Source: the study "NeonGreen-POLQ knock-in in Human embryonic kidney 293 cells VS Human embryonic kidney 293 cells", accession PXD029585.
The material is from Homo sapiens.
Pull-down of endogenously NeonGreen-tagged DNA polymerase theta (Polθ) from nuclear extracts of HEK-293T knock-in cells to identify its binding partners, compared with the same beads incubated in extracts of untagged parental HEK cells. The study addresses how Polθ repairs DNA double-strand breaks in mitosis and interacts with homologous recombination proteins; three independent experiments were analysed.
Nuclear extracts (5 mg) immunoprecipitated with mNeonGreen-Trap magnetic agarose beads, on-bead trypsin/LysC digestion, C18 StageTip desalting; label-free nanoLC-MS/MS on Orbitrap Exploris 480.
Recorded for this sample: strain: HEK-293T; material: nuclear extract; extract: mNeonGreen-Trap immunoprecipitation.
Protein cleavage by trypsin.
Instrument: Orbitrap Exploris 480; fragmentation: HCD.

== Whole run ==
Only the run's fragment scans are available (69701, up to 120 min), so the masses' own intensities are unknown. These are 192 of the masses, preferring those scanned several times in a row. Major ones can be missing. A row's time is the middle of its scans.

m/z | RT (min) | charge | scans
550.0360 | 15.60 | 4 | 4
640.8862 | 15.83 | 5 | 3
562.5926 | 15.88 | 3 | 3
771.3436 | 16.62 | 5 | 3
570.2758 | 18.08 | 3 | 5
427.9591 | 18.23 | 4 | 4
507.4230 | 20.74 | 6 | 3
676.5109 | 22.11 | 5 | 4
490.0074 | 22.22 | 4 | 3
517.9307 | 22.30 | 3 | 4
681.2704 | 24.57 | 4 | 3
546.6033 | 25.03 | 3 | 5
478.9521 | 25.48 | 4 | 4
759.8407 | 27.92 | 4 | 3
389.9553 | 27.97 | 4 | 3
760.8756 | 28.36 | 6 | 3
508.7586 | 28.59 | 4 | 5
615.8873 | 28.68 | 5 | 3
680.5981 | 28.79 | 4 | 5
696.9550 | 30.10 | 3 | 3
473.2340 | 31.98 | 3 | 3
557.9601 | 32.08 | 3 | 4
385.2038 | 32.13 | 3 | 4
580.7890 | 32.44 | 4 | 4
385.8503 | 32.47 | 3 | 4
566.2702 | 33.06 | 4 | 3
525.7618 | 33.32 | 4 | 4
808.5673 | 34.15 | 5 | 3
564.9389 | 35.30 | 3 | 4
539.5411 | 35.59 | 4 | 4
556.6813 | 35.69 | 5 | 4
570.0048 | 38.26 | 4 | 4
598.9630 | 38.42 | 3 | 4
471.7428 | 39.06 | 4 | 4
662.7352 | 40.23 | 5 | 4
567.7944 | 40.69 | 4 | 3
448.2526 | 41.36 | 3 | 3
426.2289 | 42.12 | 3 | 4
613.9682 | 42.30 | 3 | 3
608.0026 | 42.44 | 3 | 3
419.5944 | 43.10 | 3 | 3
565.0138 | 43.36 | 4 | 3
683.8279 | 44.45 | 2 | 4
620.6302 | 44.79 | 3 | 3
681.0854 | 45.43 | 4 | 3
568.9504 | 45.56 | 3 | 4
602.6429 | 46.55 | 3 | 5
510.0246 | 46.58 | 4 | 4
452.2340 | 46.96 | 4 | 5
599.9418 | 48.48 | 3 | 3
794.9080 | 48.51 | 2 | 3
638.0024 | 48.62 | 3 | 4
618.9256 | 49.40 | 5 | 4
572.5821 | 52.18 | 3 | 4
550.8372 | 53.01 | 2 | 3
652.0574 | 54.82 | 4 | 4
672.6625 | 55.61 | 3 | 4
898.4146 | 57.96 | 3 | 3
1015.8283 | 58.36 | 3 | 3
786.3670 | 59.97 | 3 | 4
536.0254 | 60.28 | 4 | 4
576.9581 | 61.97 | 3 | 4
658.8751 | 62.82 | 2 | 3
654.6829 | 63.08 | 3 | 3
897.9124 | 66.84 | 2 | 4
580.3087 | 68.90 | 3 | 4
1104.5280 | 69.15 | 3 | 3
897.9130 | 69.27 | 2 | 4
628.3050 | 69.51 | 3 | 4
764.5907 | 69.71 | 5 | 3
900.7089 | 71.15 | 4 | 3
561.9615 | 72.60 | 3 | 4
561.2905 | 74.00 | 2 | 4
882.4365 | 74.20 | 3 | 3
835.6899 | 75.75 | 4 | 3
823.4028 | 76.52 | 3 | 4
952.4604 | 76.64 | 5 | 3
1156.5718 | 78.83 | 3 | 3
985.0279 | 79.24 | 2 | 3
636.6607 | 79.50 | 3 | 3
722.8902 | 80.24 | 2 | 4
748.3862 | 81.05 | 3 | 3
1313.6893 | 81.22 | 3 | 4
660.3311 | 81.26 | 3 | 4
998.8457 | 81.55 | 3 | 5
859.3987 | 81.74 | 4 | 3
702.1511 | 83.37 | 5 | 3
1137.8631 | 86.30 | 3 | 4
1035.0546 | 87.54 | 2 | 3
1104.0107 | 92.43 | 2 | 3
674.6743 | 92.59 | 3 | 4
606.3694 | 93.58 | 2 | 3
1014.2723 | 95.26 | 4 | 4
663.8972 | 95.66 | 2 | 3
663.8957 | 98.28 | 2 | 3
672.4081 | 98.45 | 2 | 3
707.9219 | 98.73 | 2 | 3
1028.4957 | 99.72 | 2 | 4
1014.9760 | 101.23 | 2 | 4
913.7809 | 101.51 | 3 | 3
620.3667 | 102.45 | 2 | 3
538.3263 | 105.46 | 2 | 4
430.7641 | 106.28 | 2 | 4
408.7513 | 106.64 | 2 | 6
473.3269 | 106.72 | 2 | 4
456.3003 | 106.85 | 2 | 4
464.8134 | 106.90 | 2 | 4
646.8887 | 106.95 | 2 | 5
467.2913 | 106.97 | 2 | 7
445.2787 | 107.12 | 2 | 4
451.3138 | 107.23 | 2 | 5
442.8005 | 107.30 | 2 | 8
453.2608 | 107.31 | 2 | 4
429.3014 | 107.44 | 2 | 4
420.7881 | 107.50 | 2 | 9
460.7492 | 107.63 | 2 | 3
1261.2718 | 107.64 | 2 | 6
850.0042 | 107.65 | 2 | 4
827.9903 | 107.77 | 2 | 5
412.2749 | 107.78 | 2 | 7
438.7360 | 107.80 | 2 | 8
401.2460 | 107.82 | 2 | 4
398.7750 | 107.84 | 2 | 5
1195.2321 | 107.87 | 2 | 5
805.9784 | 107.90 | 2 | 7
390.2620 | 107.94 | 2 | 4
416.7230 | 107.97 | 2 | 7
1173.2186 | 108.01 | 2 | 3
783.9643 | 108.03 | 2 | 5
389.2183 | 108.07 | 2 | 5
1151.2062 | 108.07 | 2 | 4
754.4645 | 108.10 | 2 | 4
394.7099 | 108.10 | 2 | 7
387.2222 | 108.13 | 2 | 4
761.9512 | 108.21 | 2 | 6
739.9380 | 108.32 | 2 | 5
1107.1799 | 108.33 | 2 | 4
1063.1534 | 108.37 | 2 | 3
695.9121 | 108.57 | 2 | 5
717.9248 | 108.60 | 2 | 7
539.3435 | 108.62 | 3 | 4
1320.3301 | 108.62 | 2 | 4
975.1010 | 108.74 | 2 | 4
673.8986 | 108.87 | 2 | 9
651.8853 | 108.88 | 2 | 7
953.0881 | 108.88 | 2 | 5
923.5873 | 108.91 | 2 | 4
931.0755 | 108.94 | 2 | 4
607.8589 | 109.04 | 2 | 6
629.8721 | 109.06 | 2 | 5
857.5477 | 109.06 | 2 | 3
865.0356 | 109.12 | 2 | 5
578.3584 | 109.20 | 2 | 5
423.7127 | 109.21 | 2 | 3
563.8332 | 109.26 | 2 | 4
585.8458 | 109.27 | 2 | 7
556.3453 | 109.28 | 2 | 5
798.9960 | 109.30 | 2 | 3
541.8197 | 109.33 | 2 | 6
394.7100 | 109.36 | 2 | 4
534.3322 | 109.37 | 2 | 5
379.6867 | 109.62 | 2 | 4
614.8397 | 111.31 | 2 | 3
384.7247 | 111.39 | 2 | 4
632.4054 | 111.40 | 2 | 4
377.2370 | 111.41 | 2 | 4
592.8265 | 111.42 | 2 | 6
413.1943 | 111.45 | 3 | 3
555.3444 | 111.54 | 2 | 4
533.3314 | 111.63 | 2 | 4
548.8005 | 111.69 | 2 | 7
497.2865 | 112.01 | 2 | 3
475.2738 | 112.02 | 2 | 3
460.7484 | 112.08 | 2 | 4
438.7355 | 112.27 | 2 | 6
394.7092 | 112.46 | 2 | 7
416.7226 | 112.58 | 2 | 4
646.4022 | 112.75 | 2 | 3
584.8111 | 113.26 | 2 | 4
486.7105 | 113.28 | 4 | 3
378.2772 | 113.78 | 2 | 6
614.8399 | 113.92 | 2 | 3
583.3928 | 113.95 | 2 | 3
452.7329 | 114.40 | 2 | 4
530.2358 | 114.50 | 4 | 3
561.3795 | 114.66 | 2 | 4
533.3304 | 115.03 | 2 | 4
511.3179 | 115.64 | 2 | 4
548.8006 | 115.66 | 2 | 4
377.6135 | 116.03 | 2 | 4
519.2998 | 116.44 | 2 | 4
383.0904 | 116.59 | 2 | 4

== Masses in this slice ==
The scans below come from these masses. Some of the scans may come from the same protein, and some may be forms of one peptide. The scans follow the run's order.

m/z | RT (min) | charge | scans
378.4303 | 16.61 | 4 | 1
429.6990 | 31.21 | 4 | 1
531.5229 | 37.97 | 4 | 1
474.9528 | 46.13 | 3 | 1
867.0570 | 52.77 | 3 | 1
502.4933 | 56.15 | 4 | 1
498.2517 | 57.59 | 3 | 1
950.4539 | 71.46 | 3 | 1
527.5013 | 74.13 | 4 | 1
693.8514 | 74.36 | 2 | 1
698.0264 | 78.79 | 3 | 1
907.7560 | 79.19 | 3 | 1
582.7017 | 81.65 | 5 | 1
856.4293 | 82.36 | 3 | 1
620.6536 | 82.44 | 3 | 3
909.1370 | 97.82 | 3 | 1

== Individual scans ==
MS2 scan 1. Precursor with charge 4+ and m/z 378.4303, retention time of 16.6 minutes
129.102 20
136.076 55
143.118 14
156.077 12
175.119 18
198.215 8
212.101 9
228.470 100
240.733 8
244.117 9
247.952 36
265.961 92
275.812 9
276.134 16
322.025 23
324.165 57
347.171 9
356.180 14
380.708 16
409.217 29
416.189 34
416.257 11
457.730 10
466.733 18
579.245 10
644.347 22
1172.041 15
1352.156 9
Explained peaks: 175.119 (y1) | 347.171 (y3) | 324.165 (y6(2+)) | 380.708 (y7(2+)) | 409.217 (y8(2+)) | 466.733 (y9(2+)) | 416.189 (b4) | 579.245 (b5) | 457.730 (y9-18(2+)) | 136.076 (immonium Y)
Suggested sequence: GRSDYDGIGSRGDR
Reliability: firm, 99%
Alternative assignments: -
Protein: ATP-dependent RNA helicase DDX3X (DDX3X, O00571)

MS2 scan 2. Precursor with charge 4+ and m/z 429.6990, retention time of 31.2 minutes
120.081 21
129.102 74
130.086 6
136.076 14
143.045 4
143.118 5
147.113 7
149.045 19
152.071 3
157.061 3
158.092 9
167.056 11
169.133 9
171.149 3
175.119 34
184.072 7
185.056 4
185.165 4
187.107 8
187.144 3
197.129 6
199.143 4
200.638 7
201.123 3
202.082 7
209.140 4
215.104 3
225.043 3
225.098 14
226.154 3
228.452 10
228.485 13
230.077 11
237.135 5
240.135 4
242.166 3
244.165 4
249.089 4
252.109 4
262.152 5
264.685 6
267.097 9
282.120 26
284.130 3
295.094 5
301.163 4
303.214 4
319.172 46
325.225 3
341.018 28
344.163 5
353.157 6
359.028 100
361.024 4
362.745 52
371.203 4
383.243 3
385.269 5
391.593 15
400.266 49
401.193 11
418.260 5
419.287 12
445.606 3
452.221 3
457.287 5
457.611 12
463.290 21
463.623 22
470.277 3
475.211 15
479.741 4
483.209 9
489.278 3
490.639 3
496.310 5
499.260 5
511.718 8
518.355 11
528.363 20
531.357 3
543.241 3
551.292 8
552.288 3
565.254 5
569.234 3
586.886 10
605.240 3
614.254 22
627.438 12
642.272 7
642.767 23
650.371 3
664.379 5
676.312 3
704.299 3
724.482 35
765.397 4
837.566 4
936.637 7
Explained peaks: 175.119 (y1) | 262.152 (y2) | 319.172 (y3) | 489.278 (y5) | 475.211 (b8(2+)) | 614.254 (b10(2+)) | 642.767 (b11(2+)) | 158.092 (y1-17) | 301.163 (y3-18) | 120.081 (immonium F) | 136.076 (immonium Y)
Suggested sequence: FDDRGRSDYDGIGSR
Reliability: good, 90%
Alternative assignments: -
Protein: ATP-dependent RNA helicase DDX3X (DDX3X, O00571)
Likely also present: NDVTNHVVLPVKPKR/4 at m/z 429.75, with 230.077 (b2) | 303.214 (y2) | 400.266 (y3) | 528.363 (y4) | 724.482 (y6) | 837.566 (y7) | 936.637 (y8)

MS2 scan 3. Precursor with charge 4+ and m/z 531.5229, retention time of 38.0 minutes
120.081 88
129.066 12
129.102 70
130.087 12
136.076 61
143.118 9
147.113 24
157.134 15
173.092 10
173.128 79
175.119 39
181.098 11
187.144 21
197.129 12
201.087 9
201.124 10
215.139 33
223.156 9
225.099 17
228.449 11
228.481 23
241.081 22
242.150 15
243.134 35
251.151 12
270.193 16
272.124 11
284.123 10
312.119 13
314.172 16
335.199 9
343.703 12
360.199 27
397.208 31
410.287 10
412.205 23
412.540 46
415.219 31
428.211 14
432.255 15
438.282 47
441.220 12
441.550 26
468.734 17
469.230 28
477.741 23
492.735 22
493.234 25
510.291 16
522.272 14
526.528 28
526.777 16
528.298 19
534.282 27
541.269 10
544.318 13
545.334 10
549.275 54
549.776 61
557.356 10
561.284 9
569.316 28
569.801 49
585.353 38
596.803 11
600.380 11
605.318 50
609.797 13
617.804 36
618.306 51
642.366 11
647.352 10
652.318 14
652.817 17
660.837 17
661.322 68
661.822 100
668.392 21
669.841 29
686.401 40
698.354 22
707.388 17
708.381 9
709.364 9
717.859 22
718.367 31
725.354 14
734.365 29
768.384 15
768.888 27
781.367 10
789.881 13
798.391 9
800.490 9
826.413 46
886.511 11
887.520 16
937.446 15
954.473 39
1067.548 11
Explained peaks: 147.113 (y1) | 432.255 (y3) | 569.316 (y4) | 698.354 (y5) | 826.413 (y6) | 954.473 (y7) | 477.741 (y7(2+)) | 1067.548 (y8) | 534.282 (y8(2+)) | 569.801 (y9(2+)) | 605.318 (y10(2+)) | 669.841 (y11(2+)) | 734.365 (y12(2+)) | 798.391 (y13(2+)) | 243.134 (b2) | 314.172 (b3) | 415.219 (b4) | 528.298 (b5) | 129.102 (y1-18) | 130.087 (y1-17) | 937.446 (y7-17) | 468.734 (y7-18(2+)) | 469.230 (y7-17(2+)) | 561.284 (y9-17(2+)) | 596.803 (y10-17(2+)) | 660.837 (y11-18(2+)) | 661.322 (y11-17(2+)) | 725.354 (y12-18(2+)) | 789.881 (y13-17(2+)) | 397.208 (b4-18) | 510.291 (b5-18) | 768.384 (b7-17) | 215.139 (a2) | 272.124 (internal EAA) | 661.822 (y11-17(2+) 13C)
Suggested sequence: LEATLQEEAAIQQEHREK
Reliability: firm, 99%
Alternative assignments: -
Protein: Mitochondrial proton/calcium exchanger protein (LETM1, O95202)
Likely also present: RLPAFTLSHLESHRDGQR/4 at m/z 530.78, with 175.119 (y1) | 270.193 (b2) | 360.199 (y3) | 438.282 (b4) | 585.353 (b5) | 686.401 (b6) | 886.511 (b8)

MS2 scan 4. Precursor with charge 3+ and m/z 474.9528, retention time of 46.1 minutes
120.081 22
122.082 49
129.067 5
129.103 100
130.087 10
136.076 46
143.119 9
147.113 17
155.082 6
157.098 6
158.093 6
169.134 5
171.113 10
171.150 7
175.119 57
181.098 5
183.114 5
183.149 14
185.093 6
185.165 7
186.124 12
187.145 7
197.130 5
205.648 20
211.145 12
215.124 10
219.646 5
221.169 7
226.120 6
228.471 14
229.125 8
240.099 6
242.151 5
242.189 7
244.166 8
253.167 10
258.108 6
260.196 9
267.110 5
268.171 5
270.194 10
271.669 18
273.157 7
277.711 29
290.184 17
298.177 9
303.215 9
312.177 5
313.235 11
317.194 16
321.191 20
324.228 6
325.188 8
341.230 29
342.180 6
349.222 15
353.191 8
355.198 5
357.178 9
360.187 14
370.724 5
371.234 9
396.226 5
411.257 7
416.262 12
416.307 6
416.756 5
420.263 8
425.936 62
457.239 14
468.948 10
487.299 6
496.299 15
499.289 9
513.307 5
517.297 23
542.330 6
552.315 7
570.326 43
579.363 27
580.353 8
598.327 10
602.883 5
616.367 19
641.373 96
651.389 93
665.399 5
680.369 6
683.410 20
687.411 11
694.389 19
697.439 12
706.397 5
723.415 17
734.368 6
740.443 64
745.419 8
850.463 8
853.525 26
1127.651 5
Explained peaks: 175.119 (y1) | 317.194 (y3) | 416.262 (y4) | 487.299 (y5) | 641.373 (y7) | 321.191 (y7(2+)) | 740.443 (y8) | 370.724 (y8(2+)) | 273.157 (b3) | 360.187 (b4) | 457.239 (b5) | 229.125 (b5(2+)) | 570.326 (b6) | 683.410 (b7) | 158.093 (y1-17) | 723.415 (y8-17) | 342.180 (b4-18) | 552.315 (b6-18) | 665.399 (b7-18) | 542.330 (a6) | 468.948 (parent-18(3+)) | 226.120 (internal AT[Dehydrated]A) | 242.151 (internal AVA) | 298.177 (internal SPI) | 324.228 (internal PIL) | 325.188 (internal VAT[Dehydrated]A)
Suggested sequence: SGKSPILVAT[Dehydrated]AVAAR
Reliability: good, 90%
Alternative assignments: -
Protein: ATP-dependent RNA helicase DDX3X (DDX3X, O00571) (or a close relative)

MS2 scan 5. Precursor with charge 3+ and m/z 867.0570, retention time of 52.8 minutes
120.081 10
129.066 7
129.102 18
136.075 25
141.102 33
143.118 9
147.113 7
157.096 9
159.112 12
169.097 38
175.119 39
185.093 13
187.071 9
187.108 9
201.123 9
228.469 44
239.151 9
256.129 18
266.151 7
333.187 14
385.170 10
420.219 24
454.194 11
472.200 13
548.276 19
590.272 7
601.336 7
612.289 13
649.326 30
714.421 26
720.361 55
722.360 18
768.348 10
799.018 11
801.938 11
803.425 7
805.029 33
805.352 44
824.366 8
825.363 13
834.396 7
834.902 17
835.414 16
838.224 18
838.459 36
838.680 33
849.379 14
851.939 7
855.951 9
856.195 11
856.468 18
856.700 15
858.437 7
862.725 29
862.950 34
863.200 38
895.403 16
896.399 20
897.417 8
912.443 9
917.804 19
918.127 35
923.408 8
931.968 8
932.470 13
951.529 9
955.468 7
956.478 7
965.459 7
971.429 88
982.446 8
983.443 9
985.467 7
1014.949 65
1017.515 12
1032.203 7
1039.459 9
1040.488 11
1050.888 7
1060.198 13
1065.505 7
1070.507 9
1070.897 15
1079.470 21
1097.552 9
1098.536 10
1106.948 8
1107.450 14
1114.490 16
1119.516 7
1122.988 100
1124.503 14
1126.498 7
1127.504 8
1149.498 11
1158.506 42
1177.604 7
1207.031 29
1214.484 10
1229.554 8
Explained peaks: 175.119 (y1) | 612.289 (y11(2+)) | 849.379 (y15(2+)) | 971.429 (y17(2+)) | 1014.949 (y18(2+)) | 1079.470 (y19(2+)) | 1122.988 (y20(2+)) | 1158.506 (y21(2+)) | 1207.031 (y22(2+)) | 805.029 (y22(3+)) | 187.108 (b2) | 1119.516 (y10-17) | 1149.498 (y21-18(2+)) | 169.097 (b2-18) | 266.151 (b3-18) | 159.112 (a2) | 256.129 (internal SPA) | 385.170 (internal PASE) | 472.200 (internal PASES) | 120.081 (immonium F)
Suggested sequence: VSPASESPFSEEESREFNPSSSGR
Reliability: good, 90%
Alternative assignments: -
Protein: Syntabulin (SYBU, Q9NX95)

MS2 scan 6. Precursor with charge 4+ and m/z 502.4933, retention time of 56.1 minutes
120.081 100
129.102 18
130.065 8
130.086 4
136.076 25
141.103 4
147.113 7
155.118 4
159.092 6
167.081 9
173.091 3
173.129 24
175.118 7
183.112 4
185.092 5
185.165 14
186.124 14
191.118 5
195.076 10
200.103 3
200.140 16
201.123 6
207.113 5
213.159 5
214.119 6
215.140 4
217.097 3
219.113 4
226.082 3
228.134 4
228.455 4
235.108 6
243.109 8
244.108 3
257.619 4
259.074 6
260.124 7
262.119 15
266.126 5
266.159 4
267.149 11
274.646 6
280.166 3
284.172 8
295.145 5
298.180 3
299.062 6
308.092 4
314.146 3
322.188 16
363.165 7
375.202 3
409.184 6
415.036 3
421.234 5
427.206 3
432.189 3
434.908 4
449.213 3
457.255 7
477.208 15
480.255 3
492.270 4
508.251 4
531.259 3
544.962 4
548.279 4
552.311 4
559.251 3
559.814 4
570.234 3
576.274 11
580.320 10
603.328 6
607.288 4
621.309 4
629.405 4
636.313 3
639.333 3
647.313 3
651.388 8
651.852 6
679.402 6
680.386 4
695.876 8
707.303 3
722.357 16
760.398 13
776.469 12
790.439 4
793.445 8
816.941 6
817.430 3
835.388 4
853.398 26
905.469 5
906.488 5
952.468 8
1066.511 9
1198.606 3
Explained peaks: 147.113 (y1) | 284.172 (y2) | 421.234 (y3) | 492.270 (y4) | 621.309 (y5) | 722.357 (y6) | 853.398 (y7) | 427.206 (y7(2+)) | 952.468 (y8) | 1066.511 (y9) | 607.288 (y10(2+)) | 235.108 (b2) | 363.165 (b3) | 477.208 (b4) | 576.274 (b5) | 647.313 (b6) | 129.102 (y1-18) | 130.086 (y1-17) | 266.159 (y2-18) | 267.149 (y2-17) | 835.388 (y7-18) | 217.097 (b2-18) | 559.251 (b5-17) | 207.113 (a2) | 449.213 (a4) | 548.279 (a5) | 314.146 (internal AQN) | 409.184 (internal FFN) | 508.251 (internal FFNV) | 120.081 (immonium F) | 136.076 (immonium Y)
Suggested sequence: YAQNVAFFNVMTEAHHK
Reliability: firm, 99%
Alternative assignments: -
Protein: Zinc finger protein 32 (ZNF32, P17041)

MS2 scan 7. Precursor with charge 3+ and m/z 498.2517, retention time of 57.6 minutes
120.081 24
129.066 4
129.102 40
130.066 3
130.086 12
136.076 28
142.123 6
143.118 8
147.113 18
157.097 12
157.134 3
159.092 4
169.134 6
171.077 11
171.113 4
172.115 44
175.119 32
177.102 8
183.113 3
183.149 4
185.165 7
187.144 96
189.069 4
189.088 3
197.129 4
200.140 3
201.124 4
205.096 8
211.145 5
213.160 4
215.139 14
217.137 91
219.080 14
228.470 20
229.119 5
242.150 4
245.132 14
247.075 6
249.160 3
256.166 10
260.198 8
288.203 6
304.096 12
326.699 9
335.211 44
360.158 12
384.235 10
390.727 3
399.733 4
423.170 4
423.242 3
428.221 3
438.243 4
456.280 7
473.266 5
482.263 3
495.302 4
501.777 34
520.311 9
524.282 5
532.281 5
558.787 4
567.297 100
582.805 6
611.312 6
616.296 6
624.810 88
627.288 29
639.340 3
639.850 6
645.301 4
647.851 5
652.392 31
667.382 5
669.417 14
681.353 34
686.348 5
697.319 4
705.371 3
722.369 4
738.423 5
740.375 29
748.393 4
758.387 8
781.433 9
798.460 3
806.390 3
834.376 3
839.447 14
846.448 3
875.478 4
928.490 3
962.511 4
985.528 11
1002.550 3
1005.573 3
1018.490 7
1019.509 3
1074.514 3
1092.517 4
Explained peaks: 175.119 (y1) | 669.417 (y5) | 335.211 (y5(2+)) | 798.460 (y6) | 399.733 (y6(2+)) | 473.266 (y7(2+)) | 1002.550 (y8) | 501.777 (y8(2+)) | 567.297 (y9(2+)) | 624.810 (y10(2+)) | 681.353 (y11(2+)) | 245.132 (b2) | 360.158 (b3) | 652.392 (y5-17) | 326.699 (y5-17(2+)) | 781.433 (y6-17) | 390.727 (y6-18(2+)) | 985.528 (y8-17) | 558.787 (y9-17(2+)) | 616.296 (y10-17(2+)) | 217.137 (a2) | 177.102 (internal GF-28) | 189.069 (internal MG) | 201.124 (internal LD-28) | 205.096 (internal GF) | 219.080 (internal DM-28) | 229.119 (internal LD) | 242.150 (internal QI) | 247.075 (internal DM) | 304.096 (internal DMG) | 495.302 (internal PQIR) | 120.081 (immonium F)
Suggested sequence: MLDMGFEPQIRR
Reliability: firm, 99%
Alternative assignments: -
Protein: ATP-dependent RNA helicase DDX3X (DDX3X, O00571) (or a close relative)
Likely also present: TILTTSHAFPYIK/3 at m/z 497.95, with 147.113 (y1) | 215.139 (b2) | 260.198 (y2) | 520.311 (y4) | 667.382 (y5) | 738.423 (y6) | 875.478 (y7) | 962.511 (y8)

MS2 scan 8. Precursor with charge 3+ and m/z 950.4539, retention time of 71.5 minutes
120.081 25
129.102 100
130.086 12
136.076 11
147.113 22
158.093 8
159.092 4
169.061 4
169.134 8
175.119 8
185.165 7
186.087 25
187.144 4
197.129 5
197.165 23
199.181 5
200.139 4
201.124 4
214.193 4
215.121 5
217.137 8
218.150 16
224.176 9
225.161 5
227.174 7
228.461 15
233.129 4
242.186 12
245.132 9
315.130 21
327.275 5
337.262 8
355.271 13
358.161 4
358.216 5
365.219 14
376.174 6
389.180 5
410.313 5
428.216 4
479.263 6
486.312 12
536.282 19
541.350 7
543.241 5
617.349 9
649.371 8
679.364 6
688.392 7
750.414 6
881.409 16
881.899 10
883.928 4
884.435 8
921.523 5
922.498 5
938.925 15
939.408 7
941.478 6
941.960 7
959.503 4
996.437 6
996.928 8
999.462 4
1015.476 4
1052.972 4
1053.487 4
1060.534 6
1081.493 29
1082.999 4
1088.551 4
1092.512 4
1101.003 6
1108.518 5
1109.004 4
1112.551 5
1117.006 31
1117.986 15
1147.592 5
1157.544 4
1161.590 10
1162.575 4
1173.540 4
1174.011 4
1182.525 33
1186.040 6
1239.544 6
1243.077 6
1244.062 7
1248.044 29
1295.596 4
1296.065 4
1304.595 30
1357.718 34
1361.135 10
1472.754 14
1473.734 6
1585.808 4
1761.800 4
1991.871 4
Explained peaks: 147.113 (y1) | 218.150 (y2) | 365.219 (y3) | 479.263 (y4) | 536.282 (y5) | 649.371 (y6) | 750.414 (y7) | 922.498 (y9) | 1109.004 (y22(2+)) | 1182.525 (y23(2+)) | 1248.044 (y24(2+)) | 1304.595 (y25(2+)) | 1361.135 (y26(2+)) | 242.186 (b2) | 355.271 (b3) | 486.312 (b4) | 1101.003 (b21(2+)) | 1157.544 (b22(2+)) | 1186.040 (b23(2+)) | 1243.077 (b24(2+)) | 129.102 (y1-18) | 130.086 (y1-17) | 200.139 (y2-18) | 201.124 (y2-17) | 1173.540 (y23-18(2+)) | 1174.011 (y23-17(2+)) | 1239.544 (y24-17(2+)) | 1295.596 (y25-18(2+)) | 1296.065 (y25-17(2+)) | 224.176 (b2-18) | 225.161 (b2-17) | 337.262 (b3-18) | 169.134 (b3-18(2+)) | 214.193 (a2) | 327.275 (a3) | 358.216 (internal LLM) | 120.081 (immonium F) | 136.076 (immonium Y)
Suggested sequence: KLLMM[Oxidation]AGIDDCYTS[Dehydrated]ARGCTATLGNFAK
Reliability: speculative, 25%
Alternative assignments: KLLMM[Oxidation]AGIDDCYT[Dehydrated]SARGCTATLGNFAK (speculative, 20%); KLLMM[Oxidation]AGID[Dehydrated]DCYTSARGCTATLGNFAK (speculative, 20%); KLLMM[Oxidation]AGIDD[Dehydrated]CYTSARGCTATLGNFAK (speculative, 20%)
The peaks do not settle the modification site.
Protein: Small ribosomal subunit protein uS5 (RPS2, P15880)

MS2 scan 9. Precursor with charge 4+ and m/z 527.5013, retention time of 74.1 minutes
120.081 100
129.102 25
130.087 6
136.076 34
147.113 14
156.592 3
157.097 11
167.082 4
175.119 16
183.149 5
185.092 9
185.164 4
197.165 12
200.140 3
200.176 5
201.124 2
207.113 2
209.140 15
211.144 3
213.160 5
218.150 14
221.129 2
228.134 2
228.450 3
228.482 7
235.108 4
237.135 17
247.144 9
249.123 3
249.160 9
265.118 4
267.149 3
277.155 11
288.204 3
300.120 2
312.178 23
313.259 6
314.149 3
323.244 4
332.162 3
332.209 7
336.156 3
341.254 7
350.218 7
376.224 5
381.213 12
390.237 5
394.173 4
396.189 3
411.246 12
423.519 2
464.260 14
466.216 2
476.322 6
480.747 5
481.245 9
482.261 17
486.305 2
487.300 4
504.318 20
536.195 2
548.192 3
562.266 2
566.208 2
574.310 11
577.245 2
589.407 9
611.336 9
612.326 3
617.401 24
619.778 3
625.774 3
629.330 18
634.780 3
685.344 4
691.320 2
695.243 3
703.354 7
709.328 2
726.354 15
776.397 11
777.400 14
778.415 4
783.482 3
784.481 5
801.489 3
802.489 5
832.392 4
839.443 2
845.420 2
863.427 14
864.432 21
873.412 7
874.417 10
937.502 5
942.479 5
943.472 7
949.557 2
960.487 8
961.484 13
Explained peaks: 175.119 (y1) | 312.178 (y2) | 156.592 (y2(2+)) | 411.246 (y3) | 574.310 (y4) | 703.354 (y5) | 832.392 (y6) | 634.780 (y10(2+)) | 423.519 (y10(3+)) | 691.320 (y11(2+)) | 237.135 (b2) | 350.218 (b3) | 464.260 (b4) | 611.336 (b5) | 726.354 (b6) | 839.443 (b7) | 685.344 (y5-18) | 577.245 (y9-18(2+)) | 625.774 (y10-18(2+)) | 332.209 (b3-18) | 709.328 (b6-17) | 209.140 (a2) | 566.208 (internal PSD[Cation:Al]IE) | 695.243 (internal PSD[Cation:Al]IEE) | 120.081 (immonium F) | 136.076 (immonium Y)
Suggested sequence: HVINFDLPSDIEEYVHR with an aluminium ion in place of three protons (+23.958 Da); the site is not settled
Reliability: good, 90%
Alternative assignments: -
Protein: ATP-dependent RNA helicase DDX3X (DDX3X, O00571) (or a close relative)

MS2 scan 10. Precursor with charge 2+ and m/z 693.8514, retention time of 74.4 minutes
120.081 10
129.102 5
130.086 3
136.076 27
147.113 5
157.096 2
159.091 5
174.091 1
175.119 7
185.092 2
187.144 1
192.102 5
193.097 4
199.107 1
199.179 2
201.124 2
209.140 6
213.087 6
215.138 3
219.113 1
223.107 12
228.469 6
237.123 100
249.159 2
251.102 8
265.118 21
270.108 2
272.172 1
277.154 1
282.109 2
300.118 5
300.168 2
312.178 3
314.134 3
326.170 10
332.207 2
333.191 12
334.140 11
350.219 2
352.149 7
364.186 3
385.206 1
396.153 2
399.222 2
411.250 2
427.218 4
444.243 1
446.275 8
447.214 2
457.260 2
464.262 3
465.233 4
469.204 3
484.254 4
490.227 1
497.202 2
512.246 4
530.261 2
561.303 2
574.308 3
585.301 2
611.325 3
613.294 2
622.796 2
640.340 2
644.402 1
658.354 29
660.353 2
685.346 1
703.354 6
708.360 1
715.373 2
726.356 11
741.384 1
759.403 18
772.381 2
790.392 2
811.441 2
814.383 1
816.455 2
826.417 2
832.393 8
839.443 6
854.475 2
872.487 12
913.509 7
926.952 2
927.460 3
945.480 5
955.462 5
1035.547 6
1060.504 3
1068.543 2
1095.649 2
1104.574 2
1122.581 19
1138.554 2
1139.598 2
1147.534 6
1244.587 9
Explained peaks: 147.113 (y1) | 333.191 (y2) | 446.275 (y3) | 561.303 (y4) | 658.354 (y5) | 759.403 (y6) | 872.487 (y7) | 1035.547 (y8) | 1122.581 (y9) | 265.118 (b2) | 352.149 (b3) | 129.102 (y1-18) | 130.086 (y1-17) | 640.340 (y5-18) | 854.475 (y7-18) | 1104.574 (y9-18) | 334.140 (b3-18) | 497.202 (b4-18) | 237.123 (a2) | 185.092 (internal PD-28) | 187.144 (internal LT-28) | 199.107 (internal TP) | 213.087 (internal PD) | 215.138 (internal LT) | 223.107 (internal YS-28) | 249.159 (internal YL-28) | 251.102 (internal YS) | 277.154 (internal YL) | 300.168 (internal LW) | 314.134 (internal TPD) | 326.170 (internal PDL) | 364.186 (internal SYL) | 427.218 (internal LTPD) | 465.233 (internal SYLT) | 512.246 (internal PDLW) | 136.076 (immonium Y) | 159.091 (immonium W)
Suggested sequence: TYSYLTPDLWK
Reliability: firm, 99%
Alternative assignments: -
Protein: Small ribosomal subunit protein uS5 (RPS2, P15880)
Likely also present: WRPIASDEIVPGDIVSIGR/3 at m/z 694.04, with 175.119 (y1) | 816.455 (y8) | 826.417 (b7) | 913.509 (y9) | 955.462 (b8) | 1068.543 (b9)

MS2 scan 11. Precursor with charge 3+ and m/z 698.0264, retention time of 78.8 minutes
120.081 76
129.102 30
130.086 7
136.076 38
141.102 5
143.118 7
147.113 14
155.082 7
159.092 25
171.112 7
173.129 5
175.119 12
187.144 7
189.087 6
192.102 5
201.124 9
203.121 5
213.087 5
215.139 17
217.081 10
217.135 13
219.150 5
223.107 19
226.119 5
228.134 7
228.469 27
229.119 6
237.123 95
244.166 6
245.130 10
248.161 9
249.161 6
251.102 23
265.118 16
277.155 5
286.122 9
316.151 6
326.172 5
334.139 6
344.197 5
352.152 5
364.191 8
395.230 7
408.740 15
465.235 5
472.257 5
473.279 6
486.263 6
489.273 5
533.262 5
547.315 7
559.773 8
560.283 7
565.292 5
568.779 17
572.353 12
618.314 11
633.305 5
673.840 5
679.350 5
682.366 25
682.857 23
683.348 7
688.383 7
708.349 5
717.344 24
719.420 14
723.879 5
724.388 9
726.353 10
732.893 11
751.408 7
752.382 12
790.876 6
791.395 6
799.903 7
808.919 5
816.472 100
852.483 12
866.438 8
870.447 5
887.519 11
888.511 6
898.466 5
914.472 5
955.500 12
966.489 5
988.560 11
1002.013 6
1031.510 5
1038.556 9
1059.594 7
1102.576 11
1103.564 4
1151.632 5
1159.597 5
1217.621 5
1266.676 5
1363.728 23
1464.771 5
Relative to scan 10, this peptide measures about 705.37 Da heavier. The peaks in common include scan 10's b2, b3 and y1. Moved by the same mass: that scan's y2 to 1038.556 (y8 here), y3 to 1151.632 (y9 here), y4 to 1266.676 (y10 here), y5 to 1363.728 (y11 here), y6 to 1464.771 (y12 here).
Explained peaks: 147.113 (y1) | 248.161 (y2) | 395.230 (y3) | 724.388 (y6) | 852.483 (y7) | 1038.556 (y8) | 1151.632 (y9) | 1266.676 (y10) | 1363.728 (y11) | 682.366 (y11(2+)) | 1464.771 (y12) | 732.893 (y12(2+)) | 914.472 (y15(2+)) | 265.118 (b2) | 352.152 (b3) | 799.903 (b13(2+)) | 129.102 (y1-18) | 130.086 (y1-17) | 723.879 (y12-18(2+)) | 334.139 (b3-18) | 790.876 (b13-18(2+)) | 237.123 (a2) | 326.172 (internal PDL) | 465.235 (internal SYLT) | 120.081 (immonium F) | 136.076 (immonium Y) | 159.092 (immonium W)
Suggested sequence: TYSYLTPDLWKETVFTK
Reliability: firm, 99%
Alternative assignments: -
Protein: Small ribosomal subunit protein uS5 (RPS2, P15880)
Likely also present: EIGHKNPSAMAVESFMATAPFVQIGR/4 at m/z 697.85, with 175.119 (y1) | 572.353 (y5) | 679.350 (b6) | 719.420 (y6) | 816.472 (y7) | 988.560 (y9) | 1059.594 (y10)

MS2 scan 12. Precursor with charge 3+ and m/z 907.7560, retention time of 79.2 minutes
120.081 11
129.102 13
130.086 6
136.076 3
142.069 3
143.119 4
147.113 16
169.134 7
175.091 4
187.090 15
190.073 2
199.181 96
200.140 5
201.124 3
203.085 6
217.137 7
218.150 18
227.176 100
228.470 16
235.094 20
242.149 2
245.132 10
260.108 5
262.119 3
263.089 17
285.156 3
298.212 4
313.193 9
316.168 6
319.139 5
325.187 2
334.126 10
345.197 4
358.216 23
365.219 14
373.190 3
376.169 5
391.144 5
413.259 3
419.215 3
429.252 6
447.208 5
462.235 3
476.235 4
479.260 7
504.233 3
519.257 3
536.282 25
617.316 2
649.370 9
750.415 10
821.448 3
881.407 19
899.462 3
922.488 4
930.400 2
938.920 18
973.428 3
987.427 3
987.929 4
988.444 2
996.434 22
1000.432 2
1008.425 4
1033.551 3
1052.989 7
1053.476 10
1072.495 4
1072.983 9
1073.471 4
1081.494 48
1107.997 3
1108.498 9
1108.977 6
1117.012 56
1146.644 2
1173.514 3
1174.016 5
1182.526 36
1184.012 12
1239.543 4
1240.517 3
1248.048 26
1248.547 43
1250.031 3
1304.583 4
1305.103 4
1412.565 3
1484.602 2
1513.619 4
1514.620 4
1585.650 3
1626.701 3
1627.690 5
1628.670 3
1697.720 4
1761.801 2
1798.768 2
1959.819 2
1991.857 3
Explained peaks: 147.113 (y1) | 218.150 (y2) | 365.219 (y3) | 479.260 (y4) | 536.282 (y5) | 649.370 (y6) | 325.187 (y6(2+)) | 750.415 (y7) | 821.448 (y8) | 988.444 (y19(2+)) | 1182.526 (y23(2+)) | 1248.048 (y24(2+)) | 1304.583 (y25(2+)) | 227.176 (b2) | 358.216 (b3) | 129.102 (y1-18) | 130.086 (y1-17) | 200.140 (y2-18) | 201.124 (y2-17) | 462.235 (y4-17) | 519.257 (y5-17) | 1173.514 (y23-18(2+)) | 1174.016 (y23-17(2+)) | 1239.543 (y24-17(2+)) | 199.181 (a2) | 217.137 (internal LM-28) | 242.149 (internal AGI) | 245.132 (internal LM) | 262.119 (internal NF) | 285.156 (internal LGN) | 319.139 (internal GNF) | 120.081 (immonium F) | 136.076 (immonium Y) | 1248.547 (y24(2+) 13C)
Suggested sequence: LLMM[Oxidation]AGIDDCYTS[Dehydrated]ARGCTATLGNFAK
Reliability: speculative, 25%
Alternative assignments: LLMM[Oxidation]AGIDDCYT[Dehydrated]SARGCTATLGNFAK (speculative, 20%); LLMM[Oxidation]AGID[Dehydrated]DCYTSARGCTATLGNFAK (speculative, 20%); LLMM[Oxidation]AGIDD[Dehydrated]CYTSARGCTATLGNFAK (speculative, 20%)
The peaks do not settle the modification site.
Protein: Small ribosomal subunit protein uS5 (RPS2, P15880)

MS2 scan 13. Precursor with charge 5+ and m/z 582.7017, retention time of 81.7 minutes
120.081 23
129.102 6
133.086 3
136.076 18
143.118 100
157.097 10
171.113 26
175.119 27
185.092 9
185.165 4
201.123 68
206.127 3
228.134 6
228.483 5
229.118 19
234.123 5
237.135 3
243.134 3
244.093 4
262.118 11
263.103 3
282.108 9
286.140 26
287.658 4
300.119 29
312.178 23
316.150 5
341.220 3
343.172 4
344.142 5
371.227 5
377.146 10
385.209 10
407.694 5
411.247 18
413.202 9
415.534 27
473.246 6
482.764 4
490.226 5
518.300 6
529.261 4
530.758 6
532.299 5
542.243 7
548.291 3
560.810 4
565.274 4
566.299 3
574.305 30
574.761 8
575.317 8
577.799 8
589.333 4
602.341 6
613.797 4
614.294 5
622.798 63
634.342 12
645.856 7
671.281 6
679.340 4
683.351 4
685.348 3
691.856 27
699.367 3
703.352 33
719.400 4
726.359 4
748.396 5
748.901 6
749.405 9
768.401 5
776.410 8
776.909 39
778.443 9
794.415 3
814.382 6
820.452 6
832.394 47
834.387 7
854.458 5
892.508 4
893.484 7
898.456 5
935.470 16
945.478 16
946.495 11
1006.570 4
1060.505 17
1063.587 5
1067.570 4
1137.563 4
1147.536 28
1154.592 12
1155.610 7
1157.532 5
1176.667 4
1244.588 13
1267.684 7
Relative to scan 9, the neutral mass is about 802.50 Da heavier. The peaks in common include scan 9's y1, y2, y3, y4, y5 and y6.
Explained peaks: 175.119 (y1) | 312.178 (y2) | 411.247 (y3) | 206.127 (y3(2+)) | 574.305 (y4) | 287.658 (y4(2+)) | 703.352 (y5) | 832.394 (y6) | 945.478 (y7) | 473.246 (y7(2+)) | 1060.505 (y8) | 530.758 (y8(2+)) | 1147.536 (y9) | 1244.588 (y10) | 622.798 (y10(2+)) | 415.534 (y10(3+)) | 679.340 (y11(2+)) | 171.113 (b2) | 286.140 (b3) | 699.367 (b7) | 482.764 (b9(2+)) | 1063.587 (b10) | 532.299 (b10(2+)) | 1176.667 (b11) | 645.856 (b12(2+)) | 719.400 (b13(2+)) | 776.909 (b14(2+)) | 685.348 (y5-18) | 343.172 (y5-18(2+)) | 814.382 (y6-18) | 407.694 (y6-18(2+)) | 613.797 (y10-18(2+)) | 768.401 (b14-17(2+)) | 143.118 (a2) | 157.097 (internal PS-28) | 185.092 (internal PS) | 201.123 (internal IS) | 228.134 (internal IN) | 234.123 (internal NF-28) | 237.135 (internal HV) | 243.134 (internal IE) | 262.118 (internal NF) | 263.103 (internal FD) | 282.108 (internal PSD-18) | 300.119 (internal PSD) | 316.150 (internal DIS) | 377.146 (internal NFD) | 413.202 (internal DLPS) | 490.226 (internal INFD) | 542.243 (internal PSDIE) | 120.081 (immonium F) | 136.076 (immonium Y) | 614.294 (y10-18(2+) 13C)
Suggested sequence: GLDISNVKHVINFDLPSDIEEYVHR
Reliability: firm, 99%
Alternative assignments: -
Protein: ATP-dependent RNA helicase DDX3X (DDX3X, O00571)
Likely also present: DIDAFWLQR/2 at m/z 582.30, with 229.118 (b2) | 344.142 (b3) | 602.341 (y4) | 749.405 (y5) | 820.452 (y6) | 935.470 (y7)

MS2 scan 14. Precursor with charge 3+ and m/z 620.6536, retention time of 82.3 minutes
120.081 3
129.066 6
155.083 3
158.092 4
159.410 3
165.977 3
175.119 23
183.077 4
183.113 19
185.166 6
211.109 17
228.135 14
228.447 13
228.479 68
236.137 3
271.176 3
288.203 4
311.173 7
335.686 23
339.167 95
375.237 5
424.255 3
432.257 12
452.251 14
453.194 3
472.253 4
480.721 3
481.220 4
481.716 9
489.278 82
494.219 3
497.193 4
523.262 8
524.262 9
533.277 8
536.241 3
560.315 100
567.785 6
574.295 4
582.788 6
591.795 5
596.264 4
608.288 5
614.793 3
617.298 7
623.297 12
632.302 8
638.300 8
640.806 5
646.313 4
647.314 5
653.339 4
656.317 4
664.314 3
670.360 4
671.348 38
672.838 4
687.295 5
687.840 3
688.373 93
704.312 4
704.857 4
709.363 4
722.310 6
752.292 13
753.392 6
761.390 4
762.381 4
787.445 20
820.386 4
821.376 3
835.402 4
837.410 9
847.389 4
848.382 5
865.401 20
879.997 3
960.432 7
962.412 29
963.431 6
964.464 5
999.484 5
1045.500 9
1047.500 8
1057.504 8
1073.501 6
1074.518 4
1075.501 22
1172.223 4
Explained peaks: no ion series assigned
Suggested sequence: none found

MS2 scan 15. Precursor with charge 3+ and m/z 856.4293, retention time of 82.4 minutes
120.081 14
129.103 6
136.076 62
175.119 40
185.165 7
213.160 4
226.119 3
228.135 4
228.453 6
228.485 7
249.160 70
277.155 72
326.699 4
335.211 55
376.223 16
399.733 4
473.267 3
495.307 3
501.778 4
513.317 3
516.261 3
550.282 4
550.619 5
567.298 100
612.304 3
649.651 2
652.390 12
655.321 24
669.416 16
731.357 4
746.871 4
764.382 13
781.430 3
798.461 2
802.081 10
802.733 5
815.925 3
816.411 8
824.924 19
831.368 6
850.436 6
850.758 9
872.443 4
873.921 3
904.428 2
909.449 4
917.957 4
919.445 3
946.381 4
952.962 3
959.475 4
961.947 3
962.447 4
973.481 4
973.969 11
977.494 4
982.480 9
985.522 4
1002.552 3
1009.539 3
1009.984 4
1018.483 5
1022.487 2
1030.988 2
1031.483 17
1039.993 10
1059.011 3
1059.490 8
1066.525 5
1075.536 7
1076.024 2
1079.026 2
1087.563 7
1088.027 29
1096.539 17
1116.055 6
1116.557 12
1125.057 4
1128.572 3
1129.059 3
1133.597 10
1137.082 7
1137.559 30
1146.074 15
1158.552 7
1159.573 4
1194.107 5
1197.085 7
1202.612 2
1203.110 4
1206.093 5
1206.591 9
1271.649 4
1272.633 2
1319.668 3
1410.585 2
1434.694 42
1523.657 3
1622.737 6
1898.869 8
Against scan 7, this peptide measures about 1074.53 Da heavier. Shared peaks include that scan's y5, y5(2+), y6, y6(2+), y7(2+), y8, y8(2+) and y9(2+). Shifted by that mass: that scan's b2 to 1319.668 (b11 here), b3 to 1434.694 (b12 here).
Explained peaks: 175.119 (y1) | 669.416 (y5) | 335.211 (y5(2+)) | 798.461 (y6) | 399.733 (y6(2+)) | 473.267 (y7(2+)) | 1002.552 (y8) | 501.778 (y8(2+)) | 1133.597 (y9) | 567.298 (y9(2+)) | 746.871 (y12(2+)) | 824.924 (y13(2+)) | 917.957 (y15(2+)) | 982.480 (y16(2+)) | 1039.993 (y17(2+)) | 1096.539 (y18(2+)) | 731.357 (y18(3+)) | 1146.074 (y19(2+)) | 764.382 (y19(3+)) | 1202.612 (y20(2+)) | 802.081 (y20(3+)) | 277.155 (b2) | 376.223 (b3) | 919.445 (b8) | 1075.536 (b9) | 1206.591 (b10) | 1319.668 (b11) | 1434.694 (b12) | 1898.869 (b16) | 1197.085 (b20(2+)) | 652.390 (y5-17) | 326.699 (y5-17(2+)) | 781.430 (y6-17) | 985.522 (y8-17) | 1116.557 (y9-17) | 815.925 (y13-18(2+)) | 816.411 (y13-17(2+)) | 873.921 (y14-17(2+)) | 909.449 (y15-17(2+)) | 973.481 (y16-18(2+)) | 973.969 (y16-17(2+)) | 1030.988 (y17-18(2+)) | 1031.483 (y17-17(2+)) | 1088.027 (y18-17(2+)) | 1137.559 (y19-17(2+)) | 1194.107 (y20-17(2+)) | 249.160 (a2) | 850.758 (parent-17(3+)) | 185.165 (internal LV-28) | 213.160 (internal LV) | 226.119 (internal PQ) | 495.307 (internal PQIR) | 516.261 (internal DRML) | 120.081 (immonium F) | 136.076 (immonium Y) | 1203.110 (y20(2+) 13C)
Suggested sequence: YLVLDEADRMLDMGFEPQIRR
Reliability: firm, 99%
Alternative assignments: -
Protein: ATP-dependent RNA helicase DDX3X (DDX3X, O00571) (or a close relative)

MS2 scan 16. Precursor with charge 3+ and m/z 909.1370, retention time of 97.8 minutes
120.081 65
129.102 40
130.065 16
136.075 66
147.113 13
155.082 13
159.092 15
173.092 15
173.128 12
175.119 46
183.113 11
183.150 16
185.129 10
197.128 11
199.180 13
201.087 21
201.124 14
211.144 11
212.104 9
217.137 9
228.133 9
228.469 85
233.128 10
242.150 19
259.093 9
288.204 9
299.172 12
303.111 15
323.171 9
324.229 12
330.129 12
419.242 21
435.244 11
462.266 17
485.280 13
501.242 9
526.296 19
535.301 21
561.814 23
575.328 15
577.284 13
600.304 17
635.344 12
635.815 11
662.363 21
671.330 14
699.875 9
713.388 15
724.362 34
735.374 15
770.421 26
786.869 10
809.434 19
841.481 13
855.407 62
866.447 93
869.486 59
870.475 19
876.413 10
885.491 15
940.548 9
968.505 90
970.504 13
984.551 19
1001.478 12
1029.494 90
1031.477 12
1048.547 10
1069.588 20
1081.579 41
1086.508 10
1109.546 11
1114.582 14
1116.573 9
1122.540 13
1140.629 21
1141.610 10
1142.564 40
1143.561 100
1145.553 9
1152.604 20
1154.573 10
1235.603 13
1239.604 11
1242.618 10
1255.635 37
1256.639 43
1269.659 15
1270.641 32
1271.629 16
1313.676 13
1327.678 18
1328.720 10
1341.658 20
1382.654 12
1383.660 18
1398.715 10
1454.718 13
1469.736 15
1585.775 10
Explained peaks: 175.119 (y1) | 288.204 (y2) | 419.242 (y3) | 575.328 (y5) | 662.363 (y6) | 809.434 (y7) | 866.447 (y8) | 1143.561 (y10) | 1256.639 (y11) | 1327.678 (y12) | 1585.775 (y14) | 485.280 (b4) | 600.304 (b5) | 713.388 (b6) | 770.421 (b7) | 869.486 (b8) | 435.244 (b8(2+)) | 1069.588 (b10) | 535.301 (b10(2+)) | 1140.629 (b11) | 1269.659 (b12) | 635.344 (b12(2+)) | 1398.715 (b13) | 699.875 (b13(2+)) | 1469.736 (b14) | 735.374 (b14(2+)) | 323.171 (y6-17(2+)) | 1239.604 (y11-17) | 526.296 (b10-18(2+)) | 561.814 (b11-18(2+)) | 1145.553 (b22-17(2+)) | 841.481 (a8) | 155.082 (internal TA-18) | 173.092 (internal TA) | 173.128 (internal VT-28) | 183.113 (internal VT-18) | 185.129 (internal AL) | 201.087 (internal AE) | 201.124 (internal VT) | 228.133 (internal LN) | 259.093 (internal EE) | 299.172 (internal ALN) | 330.129 (internal AEE) | 120.081 (immonium F) | 136.075 (immonium Y)
Suggested sequence: NRTIDIGVVTAEEALNYGFSGVMLR
Reliability: firm, 99%
Alternative assignments: -
Protein: NADH dehydrogenase [ubiquinone] iron-sulfur protein 2, mitochondrial (NDUFS2, O75306)

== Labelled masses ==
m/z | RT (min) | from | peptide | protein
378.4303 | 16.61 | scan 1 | GRSDYDGIGSRGDR | DDX3X
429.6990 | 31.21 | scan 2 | FDDRGRSDYDGIGSR | DDX3X
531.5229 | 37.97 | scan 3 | LEATLQEEAAIQQEHREK | LETM1
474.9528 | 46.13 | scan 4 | SGKSPILVAT[Dehydrated]AVAAR | DDX3X (or a close relative)
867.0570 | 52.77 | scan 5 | VSPASESPFSEEESREFNPSSSGR | SYBU
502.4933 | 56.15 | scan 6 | YAQNVAFFNVMTEAHHK | ZNF32
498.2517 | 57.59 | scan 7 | MLDMGFEPQIRR | DDX3X (or a close relative)
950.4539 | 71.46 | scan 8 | KLLMM[Oxidation]AGIDDCYTS[Dehydrated]ARGCTATLGNFAK (site uncertain) | RPS2
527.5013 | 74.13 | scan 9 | HVINFDLPSDIEEYVHR with an aluminium ion in place of three protons (+23.958 Da); the site is not settled | DDX3X (or a close relative)
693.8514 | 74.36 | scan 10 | TYSYLTPDLWK | RPS2
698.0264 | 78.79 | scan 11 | TYSYLTPDLWKETVFTK | RPS2
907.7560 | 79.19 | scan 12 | LLMM[Oxidation]AGIDDCYTS[Dehydrated]ARGCTATLGNFAK (site uncertain) | RPS2
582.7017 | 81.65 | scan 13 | GLDISNVKHVINFDLPSDIEEYVHR | DDX3X
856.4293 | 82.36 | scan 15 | YLVLDEADRMLDMGFEPQIRR | DDX3X (or a close relative)
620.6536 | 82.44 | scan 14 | unknown | -
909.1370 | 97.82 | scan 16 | NRTIDIGVVTAEEALNYGFSGVMLR | NDUFS2

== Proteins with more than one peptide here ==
- Scans 1, 2, 4, 7, 9, 13 and 15: 7 peptides of ATP-dependent RNA helicase DDX3X (DDX3X, O00571). These scans cover residues 96-113, 343-363 and 489-528 of its 662 residues. 4 of the peptides could also come from a close relative.
- Scans 8, 10, 11 and 12: 4 peptides of Small ribosomal subunit protein uS5 (RPS2, P15880). These scans cover residues 212-238 and 247-263 of its 293 residues.